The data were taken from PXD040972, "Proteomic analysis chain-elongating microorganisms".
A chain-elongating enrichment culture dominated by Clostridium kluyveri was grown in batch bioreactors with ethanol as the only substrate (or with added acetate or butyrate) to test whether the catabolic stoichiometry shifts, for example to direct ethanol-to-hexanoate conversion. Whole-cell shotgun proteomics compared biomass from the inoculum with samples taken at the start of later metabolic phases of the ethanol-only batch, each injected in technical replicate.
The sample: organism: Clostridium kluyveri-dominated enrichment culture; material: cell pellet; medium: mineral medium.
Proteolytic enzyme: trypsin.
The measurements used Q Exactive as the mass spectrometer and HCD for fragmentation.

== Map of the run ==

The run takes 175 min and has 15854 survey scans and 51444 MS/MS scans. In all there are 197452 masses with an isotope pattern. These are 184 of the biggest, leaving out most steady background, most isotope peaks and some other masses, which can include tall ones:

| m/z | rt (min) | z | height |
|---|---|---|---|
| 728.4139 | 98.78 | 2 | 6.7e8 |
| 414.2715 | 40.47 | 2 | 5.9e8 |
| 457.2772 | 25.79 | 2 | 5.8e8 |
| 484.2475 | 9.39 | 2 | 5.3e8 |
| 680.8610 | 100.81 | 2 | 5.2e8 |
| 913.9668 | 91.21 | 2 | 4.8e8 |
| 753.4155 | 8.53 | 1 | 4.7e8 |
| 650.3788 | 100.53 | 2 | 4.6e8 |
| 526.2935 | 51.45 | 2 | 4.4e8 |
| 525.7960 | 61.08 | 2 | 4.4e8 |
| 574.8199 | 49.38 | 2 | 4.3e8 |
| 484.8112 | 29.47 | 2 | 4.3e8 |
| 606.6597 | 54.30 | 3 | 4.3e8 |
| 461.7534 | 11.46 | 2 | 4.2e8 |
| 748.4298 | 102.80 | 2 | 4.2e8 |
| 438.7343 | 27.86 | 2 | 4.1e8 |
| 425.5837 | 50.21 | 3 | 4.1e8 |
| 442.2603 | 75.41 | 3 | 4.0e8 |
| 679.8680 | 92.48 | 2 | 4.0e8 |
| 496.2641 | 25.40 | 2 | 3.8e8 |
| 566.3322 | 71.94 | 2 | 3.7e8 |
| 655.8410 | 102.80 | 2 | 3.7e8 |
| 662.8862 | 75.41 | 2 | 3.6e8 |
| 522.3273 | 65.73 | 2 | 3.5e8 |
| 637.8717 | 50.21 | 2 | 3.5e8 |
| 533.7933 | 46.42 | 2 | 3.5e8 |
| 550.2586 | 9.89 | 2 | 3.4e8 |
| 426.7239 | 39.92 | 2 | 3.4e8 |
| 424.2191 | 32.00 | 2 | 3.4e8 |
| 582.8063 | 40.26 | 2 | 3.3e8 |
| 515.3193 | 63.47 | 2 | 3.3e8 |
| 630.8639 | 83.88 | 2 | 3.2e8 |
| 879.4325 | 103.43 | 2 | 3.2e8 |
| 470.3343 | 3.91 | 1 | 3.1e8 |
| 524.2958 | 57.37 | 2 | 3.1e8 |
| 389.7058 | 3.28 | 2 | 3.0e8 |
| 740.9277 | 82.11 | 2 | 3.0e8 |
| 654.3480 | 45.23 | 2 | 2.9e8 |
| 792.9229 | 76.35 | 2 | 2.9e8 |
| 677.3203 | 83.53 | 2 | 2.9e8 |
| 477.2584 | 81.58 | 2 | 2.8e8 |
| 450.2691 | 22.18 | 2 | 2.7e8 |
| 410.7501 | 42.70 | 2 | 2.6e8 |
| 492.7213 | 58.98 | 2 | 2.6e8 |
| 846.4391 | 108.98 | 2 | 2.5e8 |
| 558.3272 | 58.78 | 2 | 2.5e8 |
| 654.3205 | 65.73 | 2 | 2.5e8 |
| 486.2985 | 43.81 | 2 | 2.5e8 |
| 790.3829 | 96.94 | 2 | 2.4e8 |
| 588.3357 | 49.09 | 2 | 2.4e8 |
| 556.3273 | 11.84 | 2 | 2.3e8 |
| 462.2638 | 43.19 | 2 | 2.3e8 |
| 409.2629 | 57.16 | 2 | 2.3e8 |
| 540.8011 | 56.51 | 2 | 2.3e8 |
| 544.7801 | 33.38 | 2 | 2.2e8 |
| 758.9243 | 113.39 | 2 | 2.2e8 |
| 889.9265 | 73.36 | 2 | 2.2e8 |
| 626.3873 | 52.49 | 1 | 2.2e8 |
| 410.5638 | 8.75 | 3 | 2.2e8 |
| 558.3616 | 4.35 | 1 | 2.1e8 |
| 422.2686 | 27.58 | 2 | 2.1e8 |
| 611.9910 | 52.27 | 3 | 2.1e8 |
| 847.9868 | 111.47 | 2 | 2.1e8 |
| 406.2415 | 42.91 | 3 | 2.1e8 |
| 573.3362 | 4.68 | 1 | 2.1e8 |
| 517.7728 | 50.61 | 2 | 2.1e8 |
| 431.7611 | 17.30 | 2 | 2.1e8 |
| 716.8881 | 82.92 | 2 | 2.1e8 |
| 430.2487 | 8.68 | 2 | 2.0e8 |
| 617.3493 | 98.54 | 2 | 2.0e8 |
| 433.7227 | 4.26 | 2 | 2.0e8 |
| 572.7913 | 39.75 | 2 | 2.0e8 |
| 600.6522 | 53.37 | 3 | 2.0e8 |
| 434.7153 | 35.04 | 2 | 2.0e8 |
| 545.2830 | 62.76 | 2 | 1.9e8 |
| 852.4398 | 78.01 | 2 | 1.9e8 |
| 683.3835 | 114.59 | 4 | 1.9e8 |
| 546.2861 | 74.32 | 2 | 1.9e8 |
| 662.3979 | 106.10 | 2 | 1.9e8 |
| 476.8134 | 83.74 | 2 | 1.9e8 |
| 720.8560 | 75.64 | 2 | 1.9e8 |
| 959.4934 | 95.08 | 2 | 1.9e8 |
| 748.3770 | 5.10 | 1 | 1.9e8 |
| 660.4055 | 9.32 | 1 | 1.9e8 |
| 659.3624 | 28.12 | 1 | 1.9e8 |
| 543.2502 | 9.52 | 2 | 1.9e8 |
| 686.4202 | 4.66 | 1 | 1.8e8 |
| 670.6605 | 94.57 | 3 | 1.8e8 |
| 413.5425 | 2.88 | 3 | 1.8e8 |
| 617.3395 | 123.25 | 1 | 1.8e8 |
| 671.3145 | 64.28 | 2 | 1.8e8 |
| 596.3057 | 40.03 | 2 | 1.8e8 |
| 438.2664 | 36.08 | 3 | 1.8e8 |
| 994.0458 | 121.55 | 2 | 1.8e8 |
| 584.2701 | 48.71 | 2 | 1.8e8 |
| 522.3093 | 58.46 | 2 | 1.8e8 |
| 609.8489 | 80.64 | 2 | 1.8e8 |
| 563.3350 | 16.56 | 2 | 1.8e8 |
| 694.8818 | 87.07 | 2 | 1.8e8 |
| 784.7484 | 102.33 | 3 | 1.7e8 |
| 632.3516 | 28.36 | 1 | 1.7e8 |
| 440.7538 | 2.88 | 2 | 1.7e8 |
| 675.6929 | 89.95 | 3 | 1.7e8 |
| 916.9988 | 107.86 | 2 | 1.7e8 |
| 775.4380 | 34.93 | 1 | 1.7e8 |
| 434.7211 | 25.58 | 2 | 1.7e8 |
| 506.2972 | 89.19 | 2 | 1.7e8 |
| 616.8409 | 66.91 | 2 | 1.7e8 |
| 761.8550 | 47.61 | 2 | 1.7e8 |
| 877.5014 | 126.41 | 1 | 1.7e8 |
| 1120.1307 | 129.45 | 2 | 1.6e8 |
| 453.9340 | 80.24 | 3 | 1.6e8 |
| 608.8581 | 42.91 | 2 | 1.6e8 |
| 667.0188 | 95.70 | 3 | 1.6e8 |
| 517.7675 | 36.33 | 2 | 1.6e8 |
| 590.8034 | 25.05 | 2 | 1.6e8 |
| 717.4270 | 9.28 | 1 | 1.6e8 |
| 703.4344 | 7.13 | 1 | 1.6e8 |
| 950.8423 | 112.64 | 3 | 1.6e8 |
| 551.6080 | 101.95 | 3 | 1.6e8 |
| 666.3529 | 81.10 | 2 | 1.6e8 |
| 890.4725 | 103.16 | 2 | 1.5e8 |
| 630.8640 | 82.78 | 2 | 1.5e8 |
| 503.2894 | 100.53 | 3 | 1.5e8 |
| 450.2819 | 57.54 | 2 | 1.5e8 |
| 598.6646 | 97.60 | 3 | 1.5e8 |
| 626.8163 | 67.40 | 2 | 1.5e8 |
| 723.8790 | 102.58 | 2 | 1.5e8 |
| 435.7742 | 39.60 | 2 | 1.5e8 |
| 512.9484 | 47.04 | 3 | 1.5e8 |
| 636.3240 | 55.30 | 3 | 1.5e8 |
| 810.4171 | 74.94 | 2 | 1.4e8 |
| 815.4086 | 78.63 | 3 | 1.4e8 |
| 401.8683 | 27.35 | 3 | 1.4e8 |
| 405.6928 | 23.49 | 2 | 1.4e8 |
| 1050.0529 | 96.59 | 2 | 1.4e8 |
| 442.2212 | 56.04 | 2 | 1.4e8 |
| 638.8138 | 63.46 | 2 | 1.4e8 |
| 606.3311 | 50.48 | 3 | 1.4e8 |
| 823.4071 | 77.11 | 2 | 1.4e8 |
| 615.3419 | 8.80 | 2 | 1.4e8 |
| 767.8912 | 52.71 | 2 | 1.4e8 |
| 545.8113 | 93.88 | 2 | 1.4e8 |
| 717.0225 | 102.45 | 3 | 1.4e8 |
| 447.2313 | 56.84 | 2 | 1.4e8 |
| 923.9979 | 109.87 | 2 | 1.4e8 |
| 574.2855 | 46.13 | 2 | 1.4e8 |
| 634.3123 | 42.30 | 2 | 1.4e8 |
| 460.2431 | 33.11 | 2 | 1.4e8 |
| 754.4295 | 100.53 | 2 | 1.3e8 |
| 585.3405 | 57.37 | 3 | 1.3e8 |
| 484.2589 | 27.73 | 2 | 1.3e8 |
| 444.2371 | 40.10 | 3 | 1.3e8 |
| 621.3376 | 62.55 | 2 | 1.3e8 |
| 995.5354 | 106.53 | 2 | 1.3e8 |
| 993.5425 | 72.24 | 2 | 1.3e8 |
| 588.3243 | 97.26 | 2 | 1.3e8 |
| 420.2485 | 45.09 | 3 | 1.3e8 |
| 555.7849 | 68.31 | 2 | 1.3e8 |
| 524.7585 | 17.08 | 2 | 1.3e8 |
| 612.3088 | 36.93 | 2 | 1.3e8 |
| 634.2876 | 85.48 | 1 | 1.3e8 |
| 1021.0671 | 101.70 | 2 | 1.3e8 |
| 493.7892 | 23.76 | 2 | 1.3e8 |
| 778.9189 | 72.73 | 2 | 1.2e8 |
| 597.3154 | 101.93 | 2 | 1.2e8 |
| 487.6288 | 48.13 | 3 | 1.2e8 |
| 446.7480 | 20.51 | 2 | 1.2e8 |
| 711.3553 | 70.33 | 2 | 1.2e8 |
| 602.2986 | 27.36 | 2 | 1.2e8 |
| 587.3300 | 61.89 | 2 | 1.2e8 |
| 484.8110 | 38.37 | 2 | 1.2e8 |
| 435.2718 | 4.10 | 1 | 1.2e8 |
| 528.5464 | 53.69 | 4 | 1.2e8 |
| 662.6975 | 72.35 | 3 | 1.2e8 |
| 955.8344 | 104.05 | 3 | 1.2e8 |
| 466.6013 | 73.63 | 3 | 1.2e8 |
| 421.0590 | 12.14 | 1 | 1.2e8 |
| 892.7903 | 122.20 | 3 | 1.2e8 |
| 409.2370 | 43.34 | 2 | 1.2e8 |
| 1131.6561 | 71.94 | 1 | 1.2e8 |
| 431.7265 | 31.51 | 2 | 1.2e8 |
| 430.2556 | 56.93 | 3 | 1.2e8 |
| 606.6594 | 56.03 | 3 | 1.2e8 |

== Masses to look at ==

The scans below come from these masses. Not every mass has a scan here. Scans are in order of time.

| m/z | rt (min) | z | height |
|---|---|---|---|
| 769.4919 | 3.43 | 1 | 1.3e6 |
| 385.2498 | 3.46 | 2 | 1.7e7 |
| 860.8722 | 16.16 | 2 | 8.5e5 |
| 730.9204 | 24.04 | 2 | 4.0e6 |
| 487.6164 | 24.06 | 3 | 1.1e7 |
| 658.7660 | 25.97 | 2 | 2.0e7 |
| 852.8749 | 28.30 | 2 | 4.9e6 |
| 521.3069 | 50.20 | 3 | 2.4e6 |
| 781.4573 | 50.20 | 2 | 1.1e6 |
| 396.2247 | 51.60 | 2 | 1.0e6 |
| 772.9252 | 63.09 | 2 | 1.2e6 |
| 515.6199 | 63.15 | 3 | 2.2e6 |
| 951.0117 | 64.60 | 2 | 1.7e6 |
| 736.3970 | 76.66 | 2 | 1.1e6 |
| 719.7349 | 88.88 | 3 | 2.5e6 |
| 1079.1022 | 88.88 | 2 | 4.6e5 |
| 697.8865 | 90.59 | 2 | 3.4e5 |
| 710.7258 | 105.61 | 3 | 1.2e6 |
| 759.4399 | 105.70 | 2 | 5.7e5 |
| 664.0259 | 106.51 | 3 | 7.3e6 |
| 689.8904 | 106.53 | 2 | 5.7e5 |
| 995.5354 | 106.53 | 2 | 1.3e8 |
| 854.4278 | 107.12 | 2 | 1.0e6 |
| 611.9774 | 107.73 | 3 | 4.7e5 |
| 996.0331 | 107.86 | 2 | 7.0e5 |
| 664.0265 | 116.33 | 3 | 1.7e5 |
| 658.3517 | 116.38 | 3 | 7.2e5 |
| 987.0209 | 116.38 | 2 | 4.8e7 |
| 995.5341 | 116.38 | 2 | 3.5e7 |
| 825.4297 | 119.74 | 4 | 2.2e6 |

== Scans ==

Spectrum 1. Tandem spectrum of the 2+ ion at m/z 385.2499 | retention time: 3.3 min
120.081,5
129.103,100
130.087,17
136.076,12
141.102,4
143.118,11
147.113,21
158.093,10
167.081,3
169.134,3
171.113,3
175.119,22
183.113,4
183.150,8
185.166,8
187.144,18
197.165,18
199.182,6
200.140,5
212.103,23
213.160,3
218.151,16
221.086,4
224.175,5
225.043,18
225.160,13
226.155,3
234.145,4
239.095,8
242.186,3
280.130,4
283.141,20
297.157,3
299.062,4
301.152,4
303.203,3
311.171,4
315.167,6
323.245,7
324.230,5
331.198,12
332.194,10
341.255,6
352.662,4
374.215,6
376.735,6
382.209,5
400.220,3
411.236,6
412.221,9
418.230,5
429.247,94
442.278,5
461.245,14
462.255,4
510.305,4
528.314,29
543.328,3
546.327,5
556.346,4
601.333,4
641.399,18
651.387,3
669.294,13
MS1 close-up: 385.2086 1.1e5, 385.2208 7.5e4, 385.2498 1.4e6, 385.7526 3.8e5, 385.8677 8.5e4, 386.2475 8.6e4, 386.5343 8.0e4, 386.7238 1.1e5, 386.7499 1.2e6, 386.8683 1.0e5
Marked peaks:
- 147.113: y1
- 218.151: y2
- 332.194: y3
- 429.247: y4
- 528.314: y5
- 641.399: y6
- 242.186: b2
- 341.255: b3
- 129.103: y1-H2O
- 130.087: y1-NH3
- 200.140: y2-H2O
- 315.167: y3-NH3
- 411.236: y4-H2O
- 412.221: y4-NH3
- 224.175: b2-H2O
- 225.160: b2-NH3
- 323.245: b3-H2O
- 324.230: b3-NH3
- 376.735: precursor-NH3²⁺
- 283.141: PNA internal
- 311.171: VPN internal
- 382.209: VPNA internal
Candidates, best first:
#1 KLVPNAK	near certain, 99%

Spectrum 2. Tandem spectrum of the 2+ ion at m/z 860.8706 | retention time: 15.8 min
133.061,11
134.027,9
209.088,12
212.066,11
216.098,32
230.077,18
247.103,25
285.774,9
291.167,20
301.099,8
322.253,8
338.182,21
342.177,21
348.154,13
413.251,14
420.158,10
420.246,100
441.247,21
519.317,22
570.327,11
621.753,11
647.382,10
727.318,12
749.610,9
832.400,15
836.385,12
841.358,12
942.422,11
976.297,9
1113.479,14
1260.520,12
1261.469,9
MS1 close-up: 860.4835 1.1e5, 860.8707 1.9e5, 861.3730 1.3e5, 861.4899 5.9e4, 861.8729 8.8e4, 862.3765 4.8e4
Marked peaks:
- 133.061: y1
- 247.103: y2
- 348.154: y3
- 338.182: b3
- 727.318: b6
- 841.358: b7
- 942.422: b8
- 1113.479: b10
- 1260.520: b11
- 230.077: y2-NH3
- 621.753: b11-H2O²⁺
Candidates, best first:
#1 TVHTC[Carbamidomethyl]QNTGNM[Oxidation]ITNN	near certain, 99%

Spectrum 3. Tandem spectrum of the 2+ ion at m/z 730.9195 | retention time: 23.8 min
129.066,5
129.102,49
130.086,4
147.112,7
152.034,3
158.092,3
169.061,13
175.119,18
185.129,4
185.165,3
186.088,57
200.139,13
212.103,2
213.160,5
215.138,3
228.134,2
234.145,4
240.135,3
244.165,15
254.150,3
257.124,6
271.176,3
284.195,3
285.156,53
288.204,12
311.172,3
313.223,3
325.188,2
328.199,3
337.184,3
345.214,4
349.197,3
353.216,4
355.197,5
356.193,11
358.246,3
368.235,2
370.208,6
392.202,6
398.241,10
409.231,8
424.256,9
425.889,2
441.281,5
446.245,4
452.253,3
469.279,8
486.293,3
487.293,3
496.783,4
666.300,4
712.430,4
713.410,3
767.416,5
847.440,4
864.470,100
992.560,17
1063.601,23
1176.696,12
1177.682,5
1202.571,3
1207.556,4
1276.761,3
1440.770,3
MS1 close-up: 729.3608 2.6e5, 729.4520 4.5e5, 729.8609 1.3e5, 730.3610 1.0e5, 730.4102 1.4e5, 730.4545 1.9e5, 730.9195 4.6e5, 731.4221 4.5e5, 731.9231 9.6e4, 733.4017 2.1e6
Marked peaks:
- 175.119: y1
- 409.231: y3
- 767.416: y7
- 864.470: y8
- 992.560: y9
- 496.783: y9²⁺
- 1063.601: y10
- 1176.696: y11
- 186.088: b2
- 285.156: b3
- 398.241: b4
- 469.279: b5
- 392.202: y3-NH3
- 847.440: y8-NH3
- 169.061: b2-NH3
- 452.253: b5-NH3
- 158.092: a2
- 441.281: a5
- 185.129: LA internal
- 185.165: VL-CO internal
- 200.139: AK internal
- 213.160: VL internal
- 215.138: IT internal
- 228.134: QV internal
- 284.195: VLA internal
- 313.223: LAK internal
- 355.197: PGSI internal
- 370.208: KPGS internal
Candidates, best first:
#1 GQVLAKPGSITPHR	near certain, 99%

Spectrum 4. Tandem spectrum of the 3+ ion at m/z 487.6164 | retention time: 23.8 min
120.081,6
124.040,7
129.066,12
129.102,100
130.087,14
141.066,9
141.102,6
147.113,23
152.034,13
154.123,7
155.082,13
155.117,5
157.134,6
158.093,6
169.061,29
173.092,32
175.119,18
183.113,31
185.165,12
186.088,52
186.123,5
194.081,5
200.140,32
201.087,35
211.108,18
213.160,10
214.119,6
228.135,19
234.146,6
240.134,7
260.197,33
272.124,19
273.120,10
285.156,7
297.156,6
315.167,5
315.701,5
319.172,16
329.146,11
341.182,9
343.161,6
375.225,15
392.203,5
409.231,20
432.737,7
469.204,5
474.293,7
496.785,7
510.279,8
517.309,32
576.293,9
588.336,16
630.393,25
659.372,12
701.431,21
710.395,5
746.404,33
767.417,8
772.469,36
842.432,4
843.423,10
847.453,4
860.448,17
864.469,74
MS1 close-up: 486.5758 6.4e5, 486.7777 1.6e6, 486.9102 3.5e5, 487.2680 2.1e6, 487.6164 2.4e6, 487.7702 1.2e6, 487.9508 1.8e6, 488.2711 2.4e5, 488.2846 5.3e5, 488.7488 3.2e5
The same neutral mass as scan 3, in a different charge state and at about the same time. The peaks in common include scan 3's b2, b3, y1, y3, y7, y8 and y9²⁺.
Marked peaks:
- 175.119: y1
- 409.231: y3
- 510.279: y4
- 710.395: y6
- 767.417: y7
- 864.469: y8
- 432.737: y8²⁺
- 496.785: y9²⁺
- 186.088: b2
- 285.156: b3
- 392.203: y3-NH3
- 169.061: b2-NH3
- 158.093: a2
Candidates, best first:
#1 GQVLAKPGSITPHR	near certain, 99%

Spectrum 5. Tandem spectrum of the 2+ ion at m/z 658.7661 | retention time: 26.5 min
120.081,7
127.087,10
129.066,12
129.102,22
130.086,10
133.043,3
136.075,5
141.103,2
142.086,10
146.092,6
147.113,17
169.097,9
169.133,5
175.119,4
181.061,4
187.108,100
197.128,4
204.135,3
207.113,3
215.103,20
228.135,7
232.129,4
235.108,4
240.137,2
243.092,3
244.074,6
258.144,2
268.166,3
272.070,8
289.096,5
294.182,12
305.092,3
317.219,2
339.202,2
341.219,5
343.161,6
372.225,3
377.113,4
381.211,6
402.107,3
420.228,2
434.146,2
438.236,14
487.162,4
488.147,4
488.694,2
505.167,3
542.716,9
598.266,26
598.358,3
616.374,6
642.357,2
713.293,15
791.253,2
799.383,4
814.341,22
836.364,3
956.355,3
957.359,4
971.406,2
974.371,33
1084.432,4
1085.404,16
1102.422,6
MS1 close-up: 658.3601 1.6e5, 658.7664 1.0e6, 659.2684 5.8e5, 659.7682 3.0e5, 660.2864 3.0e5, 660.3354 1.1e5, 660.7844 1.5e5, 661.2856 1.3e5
Marked peaks:
- 147.113: y1
- 294.182: y2
- 381.211: y3
- 438.236: y4
- 598.266: y5
- 713.293: y6
- 814.341: y7
- 974.371: y8
- 1102.422: y9
- 215.103: b2
- 343.161: b3
- 129.102: y1-H2O
- 130.086: y1-NH3
- 420.228: y4-H2O
- 956.355: y8-H2O
- 1085.404: y9-NH3
- 542.716: y9-H2O²⁺
- 187.108: a2
- 207.113: SF-CO internal
- 228.135: VQ internal
- 235.108: SF internal
- 289.096: QC[Carbamidomethyl] internal
- 305.092: C[Carbamidomethyl]GS internal
- 377.113: C[Carbamidomethyl]TD internal
- 120.081: Imm-F
- 133.043: Imm-C(cam)
- 957.359: y8-H2O isotope
Candidates, best first:
#1 DVQC[Carbamidomethyl]TDC[Carbamidomethyl]GSFK	near certain, 99%

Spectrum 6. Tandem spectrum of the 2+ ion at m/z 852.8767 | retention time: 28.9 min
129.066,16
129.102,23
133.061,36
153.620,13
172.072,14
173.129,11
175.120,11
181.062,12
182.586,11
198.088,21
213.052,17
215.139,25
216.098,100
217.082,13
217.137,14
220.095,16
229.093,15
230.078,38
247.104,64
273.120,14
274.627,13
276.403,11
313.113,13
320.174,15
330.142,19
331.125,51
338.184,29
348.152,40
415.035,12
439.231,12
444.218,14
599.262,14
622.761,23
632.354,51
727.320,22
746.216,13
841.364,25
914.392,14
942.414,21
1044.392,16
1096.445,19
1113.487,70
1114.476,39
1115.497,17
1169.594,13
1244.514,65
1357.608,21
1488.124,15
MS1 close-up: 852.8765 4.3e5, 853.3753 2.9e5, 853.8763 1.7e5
Compared with scan 2, the neutral mass is about 15.99 Da lighter. Shared peaks include that scan's b3, b6, b7, b8, b10, y1, y2 and y3. Shifted by that mass: scan 2's b11 to 1244.514.
Marked peaks:
- 133.061: y1
- 247.104: y2
- 348.152: y3
- 338.184: b3
- 439.231: b4
- 599.262: b5
- 727.320: b6
- 841.364: b7
- 942.414: b8
- 1113.487: b10
- 1244.514: b11
- 622.761: b11²⁺
- 1357.608: b12
- 229.093: y2-H2O
- 230.078: y2-NH3
- 330.142: y3-H2O
- 331.125: y3-NH3
- 320.174: b3-H2O
- 1096.445: b10-NH3
- 173.129: a2
- 172.072: GN internal
- 198.088: NT-H2O internal
- 215.139: IT internal
- 216.098: NT internal
- 273.120: NTG internal
Candidates, best first:
#1 TVHTC[Carbamidomethyl]QNTGNMITNN	near certain, 99%

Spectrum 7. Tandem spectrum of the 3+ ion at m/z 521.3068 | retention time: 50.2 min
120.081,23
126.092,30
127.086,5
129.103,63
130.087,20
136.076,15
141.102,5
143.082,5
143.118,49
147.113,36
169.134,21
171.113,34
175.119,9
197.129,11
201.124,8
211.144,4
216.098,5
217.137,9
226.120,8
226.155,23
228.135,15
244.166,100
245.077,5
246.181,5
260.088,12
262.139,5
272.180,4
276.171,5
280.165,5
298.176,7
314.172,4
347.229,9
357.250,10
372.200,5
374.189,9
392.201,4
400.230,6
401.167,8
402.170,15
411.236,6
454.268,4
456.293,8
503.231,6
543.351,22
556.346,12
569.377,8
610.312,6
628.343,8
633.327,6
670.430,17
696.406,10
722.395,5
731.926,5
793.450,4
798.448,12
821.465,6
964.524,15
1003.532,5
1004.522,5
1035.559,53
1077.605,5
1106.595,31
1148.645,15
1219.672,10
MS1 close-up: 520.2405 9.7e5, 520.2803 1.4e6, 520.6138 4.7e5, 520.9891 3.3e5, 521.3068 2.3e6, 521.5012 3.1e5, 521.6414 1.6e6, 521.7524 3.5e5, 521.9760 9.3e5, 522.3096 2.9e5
Marked peaks:
- 147.113: y1
- 244.166: y2
- 357.250: y3
- 696.406: y14²⁺
- 731.926: y15²⁺
- 171.113: b2
- 129.103: y1-H2O
- 130.087: y1-NH3
- 226.155: y2-H2O
- 454.268: y4-H2O
- 143.118: a2
- 216.098: ASG internal
- 314.172: VVD internal
- 372.200: ASGR internal
Candidates, best first:
#1 VAASGRPGPVVVDIPK	very likely, 90%

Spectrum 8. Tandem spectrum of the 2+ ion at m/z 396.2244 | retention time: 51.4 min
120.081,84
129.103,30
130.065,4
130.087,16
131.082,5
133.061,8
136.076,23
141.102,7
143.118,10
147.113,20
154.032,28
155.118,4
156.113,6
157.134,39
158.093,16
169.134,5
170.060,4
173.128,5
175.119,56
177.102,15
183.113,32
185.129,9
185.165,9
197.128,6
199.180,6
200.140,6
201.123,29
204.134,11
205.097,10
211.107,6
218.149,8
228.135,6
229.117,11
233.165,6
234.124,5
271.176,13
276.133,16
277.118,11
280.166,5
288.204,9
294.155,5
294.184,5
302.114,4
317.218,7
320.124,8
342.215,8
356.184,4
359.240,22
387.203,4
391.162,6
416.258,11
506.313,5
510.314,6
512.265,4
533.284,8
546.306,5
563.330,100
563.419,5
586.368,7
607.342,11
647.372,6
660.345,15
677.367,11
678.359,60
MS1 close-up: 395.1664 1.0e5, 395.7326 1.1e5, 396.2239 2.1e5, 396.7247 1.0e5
Marked peaks:
- 175.119: y1
- 288.204: y2
- 359.240: y3
- 506.313: y4
- 563.330: y5
- 678.359: y6
- 229.117: b2
- 158.093: y1-NH3
- 271.176: y2-NH3
- 342.215: y3-NH3
- 546.306: y5-NH3
- 211.107: b2-H2O
- 201.123: a2
- 157.134: AL-CO internal
- 177.102: GF-CO internal
- 185.129: AL internal
- 205.097: GF internal
- 276.133: GFA internal
- 320.124: N[Deamidated]GF internal
- 391.162: N[Deamidated]GFA internal
- 120.081: Imm-F
Candidates, best first:
#1 LN[Deamidated]GFALR	near certain, 99%

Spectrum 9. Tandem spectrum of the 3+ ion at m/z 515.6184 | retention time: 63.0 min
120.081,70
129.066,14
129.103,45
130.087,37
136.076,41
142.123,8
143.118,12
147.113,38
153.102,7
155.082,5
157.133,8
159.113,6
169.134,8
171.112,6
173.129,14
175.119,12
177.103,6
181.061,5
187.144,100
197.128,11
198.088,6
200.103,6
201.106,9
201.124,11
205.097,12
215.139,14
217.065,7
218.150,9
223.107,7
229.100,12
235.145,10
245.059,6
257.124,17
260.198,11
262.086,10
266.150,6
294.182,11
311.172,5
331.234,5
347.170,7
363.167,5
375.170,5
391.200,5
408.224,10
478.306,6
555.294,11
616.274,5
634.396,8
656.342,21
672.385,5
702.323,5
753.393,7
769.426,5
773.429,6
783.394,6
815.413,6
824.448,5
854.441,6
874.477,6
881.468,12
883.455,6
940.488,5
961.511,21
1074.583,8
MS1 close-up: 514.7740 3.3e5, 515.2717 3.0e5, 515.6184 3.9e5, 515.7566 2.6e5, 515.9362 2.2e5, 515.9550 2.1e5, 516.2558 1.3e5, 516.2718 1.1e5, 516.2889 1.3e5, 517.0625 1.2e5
Marked peaks:
- 147.113: y1
- 260.198: y2
- 331.234: y3
- 478.306: y4
- 672.385: y6
- 773.429: y7
- 874.477: y8
- 961.511: y9
- 1074.583: y10
- 215.139: b2
- 129.103: y1-H2O
- 130.087: y1-NH3
- 197.128: b2-H2O
- 187.144: a2
- 129.066: GA internal
- 143.118: LG-CO internal
- 171.112: LG internal
- 173.129: IS-CO internal
- 200.103: AQ internal
- 201.124: IS internal
- 257.124: GAQ internal
- 120.081: Imm-F
Candidates, best first:
#1 TLGAQISTTGHFAIK	near certain, 99%

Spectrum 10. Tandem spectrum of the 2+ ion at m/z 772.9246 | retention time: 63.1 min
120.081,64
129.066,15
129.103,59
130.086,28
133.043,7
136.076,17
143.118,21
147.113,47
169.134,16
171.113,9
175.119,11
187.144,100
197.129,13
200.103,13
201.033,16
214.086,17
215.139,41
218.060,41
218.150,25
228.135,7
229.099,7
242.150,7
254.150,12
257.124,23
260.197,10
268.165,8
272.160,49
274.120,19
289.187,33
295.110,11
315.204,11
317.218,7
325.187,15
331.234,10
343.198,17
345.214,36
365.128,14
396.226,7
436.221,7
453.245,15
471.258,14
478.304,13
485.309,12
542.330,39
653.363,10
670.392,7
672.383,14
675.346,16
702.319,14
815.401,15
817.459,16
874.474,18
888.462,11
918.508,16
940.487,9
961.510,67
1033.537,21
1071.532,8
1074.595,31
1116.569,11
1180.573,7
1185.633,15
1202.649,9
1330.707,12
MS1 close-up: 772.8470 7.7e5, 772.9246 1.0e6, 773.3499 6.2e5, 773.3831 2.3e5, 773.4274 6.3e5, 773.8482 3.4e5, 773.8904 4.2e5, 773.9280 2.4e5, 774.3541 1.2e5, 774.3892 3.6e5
The same neutral mass as scan 9, in a different charge state and at about the same time. The peaks in common include scan 9's y1, y2, y3, y4, y6, y8, y9 and y10.
Marked peaks:
- 147.113: y1
- 260.197: y2
- 331.234: y3
- 478.304: y4
- 672.383: y6
- 874.474: y8
- 961.510: y9
- 1074.595: y10
- 1202.649: y11
- 1330.707: y13
- 215.139: b2
- 272.160: b3
- 343.198: b4
- 471.258: b5
- 129.103: y1-H2O
- 130.086: y1-NH3
- 1185.633: y11-NH3
- 197.129: b2-H2O
- 254.150: b3-H2O
- 325.187: b4-H2O
- 453.245: b5-H2O
- 653.363: b7-H2O
- 187.144: a2
- 315.204: a4
- 129.066: GA internal
- 143.118: LG-CO internal
- 171.113: LG internal
- 200.103: AQ internal
- 242.150: QI internal
- 257.124: GAQ internal
- 120.081: Imm-F
Candidates, best first:
#1 TLGAQISTTGHFAIK	near certain, 99%

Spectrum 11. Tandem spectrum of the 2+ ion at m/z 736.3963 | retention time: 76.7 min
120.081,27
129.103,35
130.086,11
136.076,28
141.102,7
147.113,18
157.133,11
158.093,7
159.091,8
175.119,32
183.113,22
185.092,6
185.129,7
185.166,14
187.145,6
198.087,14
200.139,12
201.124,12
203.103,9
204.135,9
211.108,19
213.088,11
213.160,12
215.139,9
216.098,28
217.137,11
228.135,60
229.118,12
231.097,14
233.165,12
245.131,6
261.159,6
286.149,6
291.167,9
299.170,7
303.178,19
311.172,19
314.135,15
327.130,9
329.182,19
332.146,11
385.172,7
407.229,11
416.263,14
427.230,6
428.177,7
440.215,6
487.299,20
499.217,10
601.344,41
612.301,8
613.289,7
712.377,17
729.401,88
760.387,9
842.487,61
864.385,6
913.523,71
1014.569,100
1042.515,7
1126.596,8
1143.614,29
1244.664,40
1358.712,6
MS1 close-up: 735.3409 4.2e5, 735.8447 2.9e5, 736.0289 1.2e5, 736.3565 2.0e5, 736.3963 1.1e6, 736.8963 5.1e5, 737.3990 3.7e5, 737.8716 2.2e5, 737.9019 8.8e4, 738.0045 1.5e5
Marked peaks:
- 175.119: y1
- 303.178: y2
- 416.263: y3
- 487.299: y4
- 601.344: y5
- 729.401: y6
- 842.487: y7
- 913.523: y8
- 1014.569: y9
- 1143.614: y10
- 1244.664: y11
- 1358.712: y12
- 228.135: b2
- 329.182: b3
- 158.093: y1-NH3
- 286.149: y2-NH3
- 712.377: y6-NH3
- 1126.596: y10-NH3
- 211.108: b2-NH3
- 311.172: b3-H2O
- 440.215: b4-H2O
- 612.301: b6-H2O
- 613.289: b6-NH3
- 200.139: a2
- 157.133: AI-CO internal
- 185.129: AI internal
- 198.087: NT-H2O internal
- 203.103: TE-CO internal
- 213.088: TE-H2O internal
- 216.098: NT internal
- 231.097: TE internal
- 299.170: NAL internal
- 314.135: TET-H2O internal
- 332.146: TET internal
- 427.230: AIQN internal
Candidates, best first:
#1 INTETAIQNALQR	near certain, 99%

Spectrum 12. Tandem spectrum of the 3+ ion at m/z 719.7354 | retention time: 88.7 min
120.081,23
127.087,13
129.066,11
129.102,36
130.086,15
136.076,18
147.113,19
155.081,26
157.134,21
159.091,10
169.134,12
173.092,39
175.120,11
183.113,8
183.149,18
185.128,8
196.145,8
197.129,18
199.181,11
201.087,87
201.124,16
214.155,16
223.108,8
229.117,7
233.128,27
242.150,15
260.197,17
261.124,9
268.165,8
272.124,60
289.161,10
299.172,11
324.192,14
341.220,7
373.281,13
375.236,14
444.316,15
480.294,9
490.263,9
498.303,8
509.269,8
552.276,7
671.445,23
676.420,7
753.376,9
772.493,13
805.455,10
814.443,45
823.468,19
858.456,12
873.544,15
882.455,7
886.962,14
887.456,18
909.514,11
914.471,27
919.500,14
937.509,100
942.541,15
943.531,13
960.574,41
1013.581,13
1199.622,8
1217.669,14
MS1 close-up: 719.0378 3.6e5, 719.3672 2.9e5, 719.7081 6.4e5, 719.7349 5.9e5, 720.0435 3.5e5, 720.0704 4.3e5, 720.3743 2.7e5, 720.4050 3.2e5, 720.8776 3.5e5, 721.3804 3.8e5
Marked peaks:
- 147.113: y1
- 260.197: y2
- 373.281: y3
- 444.316: y4
- 671.445: y7
- 772.493: y8
- 873.544: y9
- 960.574: y10
- 229.117: b2
- 498.303: b4
- 823.468: b7
- 937.509: b8
- 129.102: y1-H2O
- 130.086: y1-NH3
- 324.192: b3-H2O
- 480.294: b4-H2O
- 676.420: b6-H2O
- 805.455: b7-H2O
- 919.500: b8-H2O
- 509.269: b9-NH3²⁺
- 201.124: a2
- 909.514: a8
- 242.150: GIA internal
- 299.172: GGIA internal
- 136.076: Imm-Y
Candidates, best first:
#1 EVIRPVENPYSTTGGIAILK	near certain, 99%
Likely also present: AEAIGPIC[Carbamidomethyl]QGFAKPINDLSR, 3+, precursor 719.71. Ions: y1 175.120, b2 201.087, b3 272.124, y3 375.236, y4 490.263, y7 814.443, y8 942.541, y9 1013.581, y11 1217.669

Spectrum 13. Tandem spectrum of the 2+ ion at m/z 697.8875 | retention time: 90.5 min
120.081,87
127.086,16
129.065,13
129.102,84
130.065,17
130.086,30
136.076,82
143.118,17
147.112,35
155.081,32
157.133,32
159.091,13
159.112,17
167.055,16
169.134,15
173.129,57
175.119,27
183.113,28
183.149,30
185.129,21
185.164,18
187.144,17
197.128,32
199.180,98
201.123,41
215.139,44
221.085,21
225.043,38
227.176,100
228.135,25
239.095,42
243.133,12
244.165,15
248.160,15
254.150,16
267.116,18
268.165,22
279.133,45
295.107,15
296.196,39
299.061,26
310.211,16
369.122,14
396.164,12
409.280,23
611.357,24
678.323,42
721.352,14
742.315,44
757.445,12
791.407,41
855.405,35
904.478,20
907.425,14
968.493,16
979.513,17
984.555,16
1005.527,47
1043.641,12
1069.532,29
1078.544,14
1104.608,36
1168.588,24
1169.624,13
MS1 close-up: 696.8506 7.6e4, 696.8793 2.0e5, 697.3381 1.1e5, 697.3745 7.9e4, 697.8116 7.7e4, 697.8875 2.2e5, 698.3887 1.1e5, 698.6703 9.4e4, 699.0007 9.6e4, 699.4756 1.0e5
Marked peaks:
- 175.119: y1
- 742.315: y5
- 855.405: y6
- 968.493: y7
- 1069.532: y8
- 1168.588: y9
- 227.176: b2
- 678.323: y5-CH4SO
- 791.407: y6-CH4SO
- 1104.608: y9-CH4SO
- 409.280: b4-H2O
- 199.180: a2
- 136.076: Imm-Y
Candidates, best first:
#1 ILVTLLYEM[Oxidation]QR	near certain, 99%

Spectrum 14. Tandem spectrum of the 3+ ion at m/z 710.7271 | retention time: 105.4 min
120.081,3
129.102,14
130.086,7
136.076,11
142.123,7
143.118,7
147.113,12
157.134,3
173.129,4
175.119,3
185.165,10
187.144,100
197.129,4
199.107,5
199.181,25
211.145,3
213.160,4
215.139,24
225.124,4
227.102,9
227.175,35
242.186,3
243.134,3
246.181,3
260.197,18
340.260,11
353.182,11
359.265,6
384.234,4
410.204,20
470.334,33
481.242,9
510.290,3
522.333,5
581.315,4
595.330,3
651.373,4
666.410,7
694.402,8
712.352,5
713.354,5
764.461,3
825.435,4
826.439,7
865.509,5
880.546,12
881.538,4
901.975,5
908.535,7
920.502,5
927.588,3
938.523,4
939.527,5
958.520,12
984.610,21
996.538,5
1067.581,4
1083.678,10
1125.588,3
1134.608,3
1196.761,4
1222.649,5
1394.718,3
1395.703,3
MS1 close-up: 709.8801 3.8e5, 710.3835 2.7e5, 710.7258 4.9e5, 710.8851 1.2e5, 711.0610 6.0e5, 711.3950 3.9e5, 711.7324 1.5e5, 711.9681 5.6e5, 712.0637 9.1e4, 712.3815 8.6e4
Marked peaks:
- 147.113: y1
- 260.197: y2
- 359.265: y3
- 522.333: y4
- 651.373: y5
- 764.461: y6
- 865.509: y7
- 996.538: y8
- 1125.588: y9
- 1222.649: y10
- 901.975: y17²⁺
- 958.520: y18²⁺
- 215.139: b2
- 908.535: b10
- 129.102: y1-H2O
- 130.086: y1-NH3
- 242.186: y2-H2O
- 197.129: b2-H2O
- 187.144: a2
- 384.234: IGGR internal
- 136.076: Imm-Y
Candidates, best first:
#1 TIIGGRPGGVPEMTLEYVLK	near certain, 99%

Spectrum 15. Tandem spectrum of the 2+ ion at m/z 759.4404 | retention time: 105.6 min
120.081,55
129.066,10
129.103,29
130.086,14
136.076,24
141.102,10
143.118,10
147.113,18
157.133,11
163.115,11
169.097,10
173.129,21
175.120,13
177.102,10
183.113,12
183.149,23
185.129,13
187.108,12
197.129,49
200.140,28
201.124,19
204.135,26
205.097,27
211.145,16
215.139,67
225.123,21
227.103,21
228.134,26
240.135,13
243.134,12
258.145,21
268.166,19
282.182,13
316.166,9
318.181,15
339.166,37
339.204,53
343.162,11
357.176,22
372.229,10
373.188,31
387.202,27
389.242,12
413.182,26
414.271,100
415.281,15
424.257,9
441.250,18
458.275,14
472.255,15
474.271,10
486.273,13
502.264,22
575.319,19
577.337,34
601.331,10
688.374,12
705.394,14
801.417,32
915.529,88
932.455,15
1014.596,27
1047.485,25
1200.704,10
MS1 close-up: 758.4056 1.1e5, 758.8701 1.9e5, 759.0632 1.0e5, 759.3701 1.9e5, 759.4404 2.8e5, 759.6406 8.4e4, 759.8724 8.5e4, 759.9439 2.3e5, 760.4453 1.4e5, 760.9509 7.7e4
Marked peaks:
- 147.113: y1
- 204.135: y2
- 414.271: y4
- 577.337: y5
- 705.394: y6
- 915.529: y8
- 1014.596: y9
- 1200.704: y11
- 205.097: b2
- 318.181: b3
- 129.103: y1-H2O
- 130.086: y1-NH3
- 187.108: y2-NH3
- 688.374: y6-NH3
- 387.202: b4-H2O
- 486.273: b5-H2O
- 177.102: a2
- 240.135: GLS-H2O internal
- 258.145: GLS internal
- 268.166: PIG internal
- 339.204: PIQ internal
- 502.264: PIQY internal
- 120.081: Imm-F
- 136.076: Imm-Y
Candidates, best first:
#1 FGLSVVPIQYPIGK	near certain, 99%
Likely also present: EINIDMPEWIEK, 2+, precursor 758.87. Ions: b2 243.134, b3 357.176, y3 389.242, y4 575.319, y6 801.417, y7 932.455, y8 1047.485

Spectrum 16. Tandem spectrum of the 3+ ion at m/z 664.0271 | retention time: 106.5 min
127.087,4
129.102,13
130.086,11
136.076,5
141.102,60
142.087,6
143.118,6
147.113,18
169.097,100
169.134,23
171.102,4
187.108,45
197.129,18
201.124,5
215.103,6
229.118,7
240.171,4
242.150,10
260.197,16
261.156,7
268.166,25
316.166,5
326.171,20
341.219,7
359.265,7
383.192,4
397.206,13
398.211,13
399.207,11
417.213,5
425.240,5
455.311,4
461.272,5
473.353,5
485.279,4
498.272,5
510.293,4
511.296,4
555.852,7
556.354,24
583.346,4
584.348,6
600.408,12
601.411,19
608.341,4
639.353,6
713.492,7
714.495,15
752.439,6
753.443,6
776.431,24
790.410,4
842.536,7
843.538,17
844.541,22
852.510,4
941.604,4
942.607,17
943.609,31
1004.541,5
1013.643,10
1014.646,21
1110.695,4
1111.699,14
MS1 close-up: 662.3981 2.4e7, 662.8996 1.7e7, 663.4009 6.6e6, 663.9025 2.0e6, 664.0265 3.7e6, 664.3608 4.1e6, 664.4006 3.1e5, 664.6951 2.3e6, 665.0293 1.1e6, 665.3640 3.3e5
Marked peaks:
- 147.113: y1
- 261.156: y2
- 461.272: y4
- 608.341: y5
- 776.431: y7
- 1004.541: y9
- 790.410: b8
- 129.102: y1-H2O
- 130.086: y1-NH3
- 136.076: Imm-Y
Candidates, best first:
#1 QSAVYAGLPVEVPAFTVNK	very likely, 90%

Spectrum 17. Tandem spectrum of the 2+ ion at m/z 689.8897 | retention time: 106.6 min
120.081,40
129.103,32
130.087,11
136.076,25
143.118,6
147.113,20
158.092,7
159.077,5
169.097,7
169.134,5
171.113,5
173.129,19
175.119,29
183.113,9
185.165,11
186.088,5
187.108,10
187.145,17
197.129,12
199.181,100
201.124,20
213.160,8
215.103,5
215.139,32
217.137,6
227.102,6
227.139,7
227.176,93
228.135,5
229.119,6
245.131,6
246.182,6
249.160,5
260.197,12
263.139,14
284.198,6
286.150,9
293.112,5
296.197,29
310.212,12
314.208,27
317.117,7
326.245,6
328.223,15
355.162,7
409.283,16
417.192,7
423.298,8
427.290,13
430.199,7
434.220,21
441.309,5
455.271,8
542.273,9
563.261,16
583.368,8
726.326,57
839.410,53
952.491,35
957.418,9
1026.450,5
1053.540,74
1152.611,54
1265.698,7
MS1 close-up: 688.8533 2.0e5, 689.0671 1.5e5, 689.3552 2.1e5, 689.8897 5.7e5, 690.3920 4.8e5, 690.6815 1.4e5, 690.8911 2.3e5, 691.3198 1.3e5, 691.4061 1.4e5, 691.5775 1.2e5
Relative to scan 13, this peptide measures about 16.00 Da lighter. Shared peaks include scan 13's b2 and y1. Shifted by that mass: that scan's y5 to 726.326, y6 to 839.410, y7 to 952.491, y8 to 1053.540, y9 to 1152.611.
Marked peaks:
- 175.119: y1
- 434.220: y3
- 563.261: y4
- 726.326: y5
- 839.410: y6
- 952.491: y7
- 1053.540: y8
- 1152.611: y9
- 1265.698: y10
- 227.176: b2
- 326.245: b3
- 427.290: b4
- 158.092: y1-NH3
- 286.150: y2-NH3
- 417.192: y3-NH3
- 409.283: b4-H2O
- 199.181: a2
- 173.129: VT-CO internal
- 183.113: VT-H2O internal
- 185.165: LV-CO internal
- 187.145: TL-CO internal
- 197.129: TL-H2O internal
- 201.124: VT internal
- 213.160: LV internal
- 215.139: TL internal
- 293.112: YE internal
- 296.197: LVT-H2O internal
- 310.212: TLL-H2O internal
- 314.208: LVT internal
- 328.223: TLL internal
- 136.076: Imm-Y
Candidates, best first:
#1 ILVTLLYEMQR	near certain, 99%

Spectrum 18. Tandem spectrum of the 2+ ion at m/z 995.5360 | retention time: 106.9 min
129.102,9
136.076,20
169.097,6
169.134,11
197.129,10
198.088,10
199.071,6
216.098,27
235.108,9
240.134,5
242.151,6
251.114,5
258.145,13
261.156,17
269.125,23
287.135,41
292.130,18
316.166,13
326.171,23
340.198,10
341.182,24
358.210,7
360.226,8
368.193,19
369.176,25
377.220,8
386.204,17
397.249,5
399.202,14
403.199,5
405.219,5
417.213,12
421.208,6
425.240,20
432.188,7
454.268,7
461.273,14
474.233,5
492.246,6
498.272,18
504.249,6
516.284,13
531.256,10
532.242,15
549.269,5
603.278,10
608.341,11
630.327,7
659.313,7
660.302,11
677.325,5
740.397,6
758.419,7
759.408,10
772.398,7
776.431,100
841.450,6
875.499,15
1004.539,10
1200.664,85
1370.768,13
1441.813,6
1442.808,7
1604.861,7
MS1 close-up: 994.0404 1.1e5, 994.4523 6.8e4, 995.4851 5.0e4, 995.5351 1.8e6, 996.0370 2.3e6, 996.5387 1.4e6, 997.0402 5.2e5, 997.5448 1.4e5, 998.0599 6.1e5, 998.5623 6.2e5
The same neutral mass as scan 16, in a different charge state and at about the same time. Shared peaks include scan 16's y2, y4, y5, y7 and y9.
Marked peaks:
- 261.156: y2
- 360.226: y3
- 461.273: y4
- 608.341: y5
- 776.431: y7
- 875.499: y8
- 1004.539: y9
- 1200.664: y11
- 1370.768: y13
- 1441.813: y14
- 1604.861: y15
- 216.098: b2
- 287.135: b3
- 386.204: b4
- 549.269: b5
- 677.325: b7
- 129.102: y1-H2O
- 758.419: y7-H2O
- 759.408: y7-NH3
- 198.088: b2-H2O
- 199.071: b2-NH3
- 269.125: b3-H2O
- 368.193: b4-H2O
- 369.176: b4-NH3
- 531.256: b5-H2O
- 532.242: b5-NH3
- 603.278: b6-NH3
- 659.313: b7-H2O
- 660.302: b7-NH3
- 772.398: b8-H2O
- 358.210: a4
- 169.097: PA internal
- 169.134: PV-CO internal
- 197.129: PV internal
- 235.108: YA internal
- 240.134: SAV-H2O internal
- 242.151: AGL internal
- 258.145: SAV internal
- 292.130: YAG internal
- 316.166: PAF internal
- 326.171: PVE internal
- 417.213: PAFT internal
- 421.208: SAVY internal
- 425.240: PVEV internal
- 516.284: PAFTV internal
- 630.327: PAFTVN internal
- 136.076: Imm-Y
- 1442.808: y14 isotope
Candidates, best first:
#1 QSAVYAGLPVEVPAFTVNK	near certain, 99%

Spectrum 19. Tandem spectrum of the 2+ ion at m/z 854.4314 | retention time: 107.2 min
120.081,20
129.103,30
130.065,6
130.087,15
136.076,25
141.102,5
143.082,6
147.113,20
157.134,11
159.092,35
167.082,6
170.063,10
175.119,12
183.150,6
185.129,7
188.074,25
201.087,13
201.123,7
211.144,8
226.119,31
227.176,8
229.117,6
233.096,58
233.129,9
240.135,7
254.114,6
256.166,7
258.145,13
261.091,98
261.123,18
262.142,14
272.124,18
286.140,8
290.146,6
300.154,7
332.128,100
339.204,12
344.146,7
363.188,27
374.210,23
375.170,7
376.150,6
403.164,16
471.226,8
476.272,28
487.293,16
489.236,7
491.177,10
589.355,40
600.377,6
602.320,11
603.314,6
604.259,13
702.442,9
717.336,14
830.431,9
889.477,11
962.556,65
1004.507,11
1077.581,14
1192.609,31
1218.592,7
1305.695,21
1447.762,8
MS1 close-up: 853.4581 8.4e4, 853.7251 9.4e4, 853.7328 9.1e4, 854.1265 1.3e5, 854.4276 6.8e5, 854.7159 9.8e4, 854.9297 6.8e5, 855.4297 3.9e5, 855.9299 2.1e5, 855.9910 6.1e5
Marked peaks:
- 147.113: y1
- 262.142: y2
- 363.188: y3
- 476.272: y4
- 589.355: y5
- 702.442: y6
- 962.556: y8
- 1077.581: y9
- 1192.609: y10
- 1305.695: y11
- 1447.762: y13
- 261.091: b2
- 332.128: b3
- 403.164: b4
- 129.103: y1-H2O
- 130.087: y1-NH3
- 233.096: a2
- 375.170: a4
- 143.082: AA internal
- 157.134: AL-CO internal
- 185.129: AL internal
- 201.087: EA internal
- 201.123: LD-CO internal
- 227.176: IL internal
- 229.117: LD internal
- 233.129: PY-CO internal
- 254.114: EAA-H2O internal
- 256.166: AAL internal
- 261.123: PY internal
- 272.124: EAA internal
- 300.154: ALD internal
- 344.146: LDD internal
- 374.210: PYI internal
- 376.150: DPY internal
- 487.293: PYIL internal
- 489.236: DPYI internal
- 491.177: DDPY internal
- 600.377: PYILI internal
- 136.076: Imm-Y
Candidates, best first:
#1 MEAALDDPYILITDK	likely, 75%
#2 anything else	long shot, 25%

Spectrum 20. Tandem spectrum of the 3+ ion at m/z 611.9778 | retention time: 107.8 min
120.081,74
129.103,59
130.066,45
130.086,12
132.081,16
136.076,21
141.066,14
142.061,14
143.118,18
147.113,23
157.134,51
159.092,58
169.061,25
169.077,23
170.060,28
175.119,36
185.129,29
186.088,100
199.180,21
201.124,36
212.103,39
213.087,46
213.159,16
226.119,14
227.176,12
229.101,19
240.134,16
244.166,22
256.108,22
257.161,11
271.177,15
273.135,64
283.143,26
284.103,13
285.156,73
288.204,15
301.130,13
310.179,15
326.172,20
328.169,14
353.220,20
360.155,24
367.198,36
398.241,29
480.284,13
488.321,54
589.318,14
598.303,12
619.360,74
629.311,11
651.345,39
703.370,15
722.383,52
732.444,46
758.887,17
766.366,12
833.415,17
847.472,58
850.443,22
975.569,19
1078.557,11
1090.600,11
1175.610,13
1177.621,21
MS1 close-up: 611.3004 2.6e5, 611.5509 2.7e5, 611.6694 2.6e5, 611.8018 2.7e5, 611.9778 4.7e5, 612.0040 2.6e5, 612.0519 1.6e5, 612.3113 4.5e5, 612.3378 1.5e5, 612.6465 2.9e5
Marked peaks:
- 175.119: y1
- 288.204: y2
- 488.321: y4
- 619.360: y5
- 732.444: y6
- 847.472: y7
- 975.569: y8
- 1090.600: y9
- 1177.621: y10
- 589.318: y10²⁺
- 703.370: y12²⁺
- 301.130: b2
- 271.177: y2-NH3
- 758.887: y13-NH3²⁺
- 284.103: b2-NH3
- 273.135: a2
- 159.092: Imm-W
Candidates, best first:
#1 NWQDLSDKDIMSIIR	near certain, 99%
Likely also present: ANVLIFPDIQAGNIGYK, 3+, precursor 611.67. Ions: y1 147.113, b2 186.088, b3 285.156, y2 310.179, y3 367.198, b4 398.241, y4 480.284, y6 651.345, y7 722.383, y8 850.443, y10 1078.557, y11 1175.610

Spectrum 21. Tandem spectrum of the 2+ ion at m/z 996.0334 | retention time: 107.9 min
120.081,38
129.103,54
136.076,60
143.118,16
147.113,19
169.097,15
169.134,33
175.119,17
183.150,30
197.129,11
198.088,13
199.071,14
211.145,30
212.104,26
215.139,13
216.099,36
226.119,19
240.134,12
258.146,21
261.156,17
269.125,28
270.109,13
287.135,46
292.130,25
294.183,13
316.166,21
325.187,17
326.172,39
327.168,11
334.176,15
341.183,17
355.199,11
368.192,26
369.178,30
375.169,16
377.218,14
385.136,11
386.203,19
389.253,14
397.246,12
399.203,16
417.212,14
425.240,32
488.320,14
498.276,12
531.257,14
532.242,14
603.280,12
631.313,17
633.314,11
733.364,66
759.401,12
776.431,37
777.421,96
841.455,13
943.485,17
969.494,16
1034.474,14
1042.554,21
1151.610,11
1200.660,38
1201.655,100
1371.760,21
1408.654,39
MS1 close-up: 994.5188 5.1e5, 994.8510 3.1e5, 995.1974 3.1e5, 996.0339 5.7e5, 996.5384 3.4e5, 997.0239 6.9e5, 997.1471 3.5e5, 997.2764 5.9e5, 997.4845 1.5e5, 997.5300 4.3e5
Marked peaks:
- 147.113: y1
- 261.156: y2
- 776.431: y7
- 1200.660: y11
- 216.099: b2
- 287.135: b3
- 386.203: b4
- 129.103: y1-H2O
- 759.401: y7-NH3
- 198.088: b2-H2O
- 199.071: b2-NH3
- 269.125: b3-H2O
- 270.109: b3-NH3
- 368.192: b4-H2O
- 369.178: b4-NH3
- 531.257: b5-H2O
- 532.242: b5-NH3
- 603.280: b6-NH3
- 240.134: SAV-H2O internal
- 258.146: SAV internal
- 292.130: YAG internal
- 316.166: PAF internal
- 326.172: PVE internal
- 334.176: AVY internal
- 417.212: PAFT internal
- 425.240: PVEV internal
- 120.081: Imm-F
- 136.076: Imm-Y
- 1201.655: y11 isotope
Candidates, best first:
#1 QSAVYAGLPVEVPAFTVNK selected as M+1	long shot, 25%
#2 QSAVYAGLPVEVPAFTVN[Deamidated]K	long shot, 15%
#3 anything else	toss-up, 60%
The 1 Da shift has two readings: isotope or deamidation.

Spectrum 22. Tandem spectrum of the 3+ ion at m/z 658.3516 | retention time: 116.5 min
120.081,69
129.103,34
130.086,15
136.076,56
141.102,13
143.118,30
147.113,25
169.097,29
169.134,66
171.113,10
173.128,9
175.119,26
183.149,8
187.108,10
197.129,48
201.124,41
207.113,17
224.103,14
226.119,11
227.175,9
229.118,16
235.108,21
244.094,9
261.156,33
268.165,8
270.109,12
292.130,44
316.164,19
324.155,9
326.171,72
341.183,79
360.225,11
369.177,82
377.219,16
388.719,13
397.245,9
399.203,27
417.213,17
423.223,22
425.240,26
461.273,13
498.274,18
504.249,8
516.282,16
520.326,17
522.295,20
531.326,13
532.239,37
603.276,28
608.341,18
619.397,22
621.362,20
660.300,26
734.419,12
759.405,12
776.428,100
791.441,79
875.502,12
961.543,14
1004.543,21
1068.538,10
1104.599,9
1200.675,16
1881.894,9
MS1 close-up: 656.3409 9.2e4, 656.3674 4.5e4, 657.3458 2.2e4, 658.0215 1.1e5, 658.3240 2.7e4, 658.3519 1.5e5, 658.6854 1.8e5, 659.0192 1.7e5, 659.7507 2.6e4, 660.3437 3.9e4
Compared with scan 18, this peptide measures about 17.02 Da lighter. Shared peaks include scan 18's y2, y3, y4, y5, y7, y8 and y9. Shifted by that mass: that scan's b3 to 270.109, b4 to 369.177, b5 to 532.239, b7 to 660.300.
Marked peaks:
- 147.113: y1
- 261.156: y2
- 360.225: y3
- 461.273: y4
- 608.341: y5
- 776.428: y7
- 388.719: y7²⁺
- 875.502: y8
- 1004.543: y9
- 270.109: b3
- 369.177: b4
- 532.239: b5
- 603.276: b6
- 660.300: b7
- 129.103: y1-H2O
- 130.086: y1-NH3
- 759.405: y7-NH3
- 341.183: a4
- 504.249: a5
- 268.165: GLP internal
- 292.130: YAG internal
- 316.164: PAF internal
- 326.171: PVE internal
- 417.213: PAFT internal
- 425.240: PVEV internal
- 516.282: PAFTV internal
- 522.295: PVEVP internal
- 120.081: Imm-F
- 136.076: Imm-Y
Candidates, best first:
#1 [Gln->pyro-Glu]-QSAVYAGLPVEVPAFTVNK	near certain, 99%

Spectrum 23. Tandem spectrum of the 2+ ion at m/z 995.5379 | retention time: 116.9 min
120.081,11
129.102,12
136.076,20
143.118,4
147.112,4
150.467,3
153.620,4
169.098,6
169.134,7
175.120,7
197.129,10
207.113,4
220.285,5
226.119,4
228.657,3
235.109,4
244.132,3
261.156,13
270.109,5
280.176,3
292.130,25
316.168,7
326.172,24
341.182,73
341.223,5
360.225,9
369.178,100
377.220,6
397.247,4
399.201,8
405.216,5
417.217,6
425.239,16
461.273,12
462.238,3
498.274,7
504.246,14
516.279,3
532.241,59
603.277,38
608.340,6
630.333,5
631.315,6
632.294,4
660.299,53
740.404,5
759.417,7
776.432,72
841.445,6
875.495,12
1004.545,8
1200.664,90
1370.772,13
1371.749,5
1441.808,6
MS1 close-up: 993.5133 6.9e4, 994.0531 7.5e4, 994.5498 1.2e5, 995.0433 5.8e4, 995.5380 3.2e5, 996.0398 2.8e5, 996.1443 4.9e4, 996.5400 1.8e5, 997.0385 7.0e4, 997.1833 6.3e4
Same neutral mass as scan 16, at another charge, but 10 min later. The peaks in common include that scan's y1, y2, y4, y5, y7 and y9.
Marked peaks:
- 147.112: y1
- 261.156: y2
- 360.225: y3
- 461.273: y4
- 608.340: y5
- 776.432: y7
- 875.495: y8
- 1004.545: y9
- 1200.664: y11
- 1370.772: y13
- 1441.808: y14
- 129.102: y1-H2O
- 244.132: y2-NH3
- 270.109: b3-NH3
- 369.178: b4-NH3
- 532.241: b5-NH3
- 603.277: b6-NH3
- 660.299: b7-NH3
- 169.098: PA internal
- 169.134: PV-CO internal
- 197.129: PV internal
- 207.113: YA-CO internal
- 235.109: YA internal
- 292.130: YAG internal
- 316.168: PAF internal
- 326.172: PVE internal
- 405.216: AVYA internal
- 417.217: PAFT internal
- 425.239: PVEV internal
- 462.238: FTVN internal
- 516.279: PAFTV internal
- 120.081: Imm-F
- 136.076: Imm-Y
Candidates, best first:
#1 QSAVYAGLPVEVPAFTVNK	near certain, 99%

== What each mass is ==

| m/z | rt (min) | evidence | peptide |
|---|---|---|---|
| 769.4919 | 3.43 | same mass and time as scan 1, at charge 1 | KLVPNAK |
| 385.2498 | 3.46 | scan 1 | KLVPNAK |
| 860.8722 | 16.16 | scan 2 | TVHTC[Carbamidomethyl]QNTGNM[Oxidation]ITNN |
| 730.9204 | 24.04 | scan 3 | GQVLAKPGSITPHR |
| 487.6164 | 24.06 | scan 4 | GQVLAKPGSITPHR |
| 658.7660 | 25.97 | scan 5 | DVQC[Carbamidomethyl]TDC[Carbamidomethyl]GSFK |
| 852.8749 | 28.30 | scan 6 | TVHTC[Carbamidomethyl]QNTGNMITNN |
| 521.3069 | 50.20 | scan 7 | VAASGRPGPVVVDIPK |
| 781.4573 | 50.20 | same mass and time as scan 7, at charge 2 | VAASGRPGPVVVDIPK |
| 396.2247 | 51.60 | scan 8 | LN[Deamidated]GFALR |
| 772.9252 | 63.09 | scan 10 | TLGAQISTTGHFAIK |
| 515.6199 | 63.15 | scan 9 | TLGAQISTTGHFAIK |
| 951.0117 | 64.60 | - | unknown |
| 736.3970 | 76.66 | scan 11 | INTETAIQNALQR |
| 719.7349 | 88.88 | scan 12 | EVIRPVENPYSTTGGIAILK |
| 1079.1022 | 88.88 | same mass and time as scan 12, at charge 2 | EVIRPVENPYSTTGGIAILK |
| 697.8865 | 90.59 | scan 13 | ILVTLLYEM[Oxidation]QR |
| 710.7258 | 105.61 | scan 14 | TIIGGRPGGVPEMTLEYVLK |
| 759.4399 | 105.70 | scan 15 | FGLSVVPIQYPIGK |
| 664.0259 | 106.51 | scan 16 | QSAVYAGLPVEVPAFTVNK |
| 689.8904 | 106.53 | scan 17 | ILVTLLYEMQR |
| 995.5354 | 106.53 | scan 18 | QSAVYAGLPVEVPAFTVNK |
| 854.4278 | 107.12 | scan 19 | MEAALDDPYILITDK (uncertain) |
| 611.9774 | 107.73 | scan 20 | NWQDLSDKDIMSIIR |
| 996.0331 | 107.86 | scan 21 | QSAVYAGLPVEVPAFTVNK selected as M+1 (only a guess) |
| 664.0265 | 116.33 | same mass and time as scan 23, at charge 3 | QSAVYAGLPVEVPAFTVNK |
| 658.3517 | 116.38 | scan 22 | [Gln->pyro-Glu]-QSAVYAGLPVEVPAFTVNK |
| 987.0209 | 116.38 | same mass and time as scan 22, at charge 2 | [Gln->pyro-Glu]-QSAVYAGLPVEVPAFTVNK |
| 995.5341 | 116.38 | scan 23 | QSAVYAGLPVEVPAFTVNK |
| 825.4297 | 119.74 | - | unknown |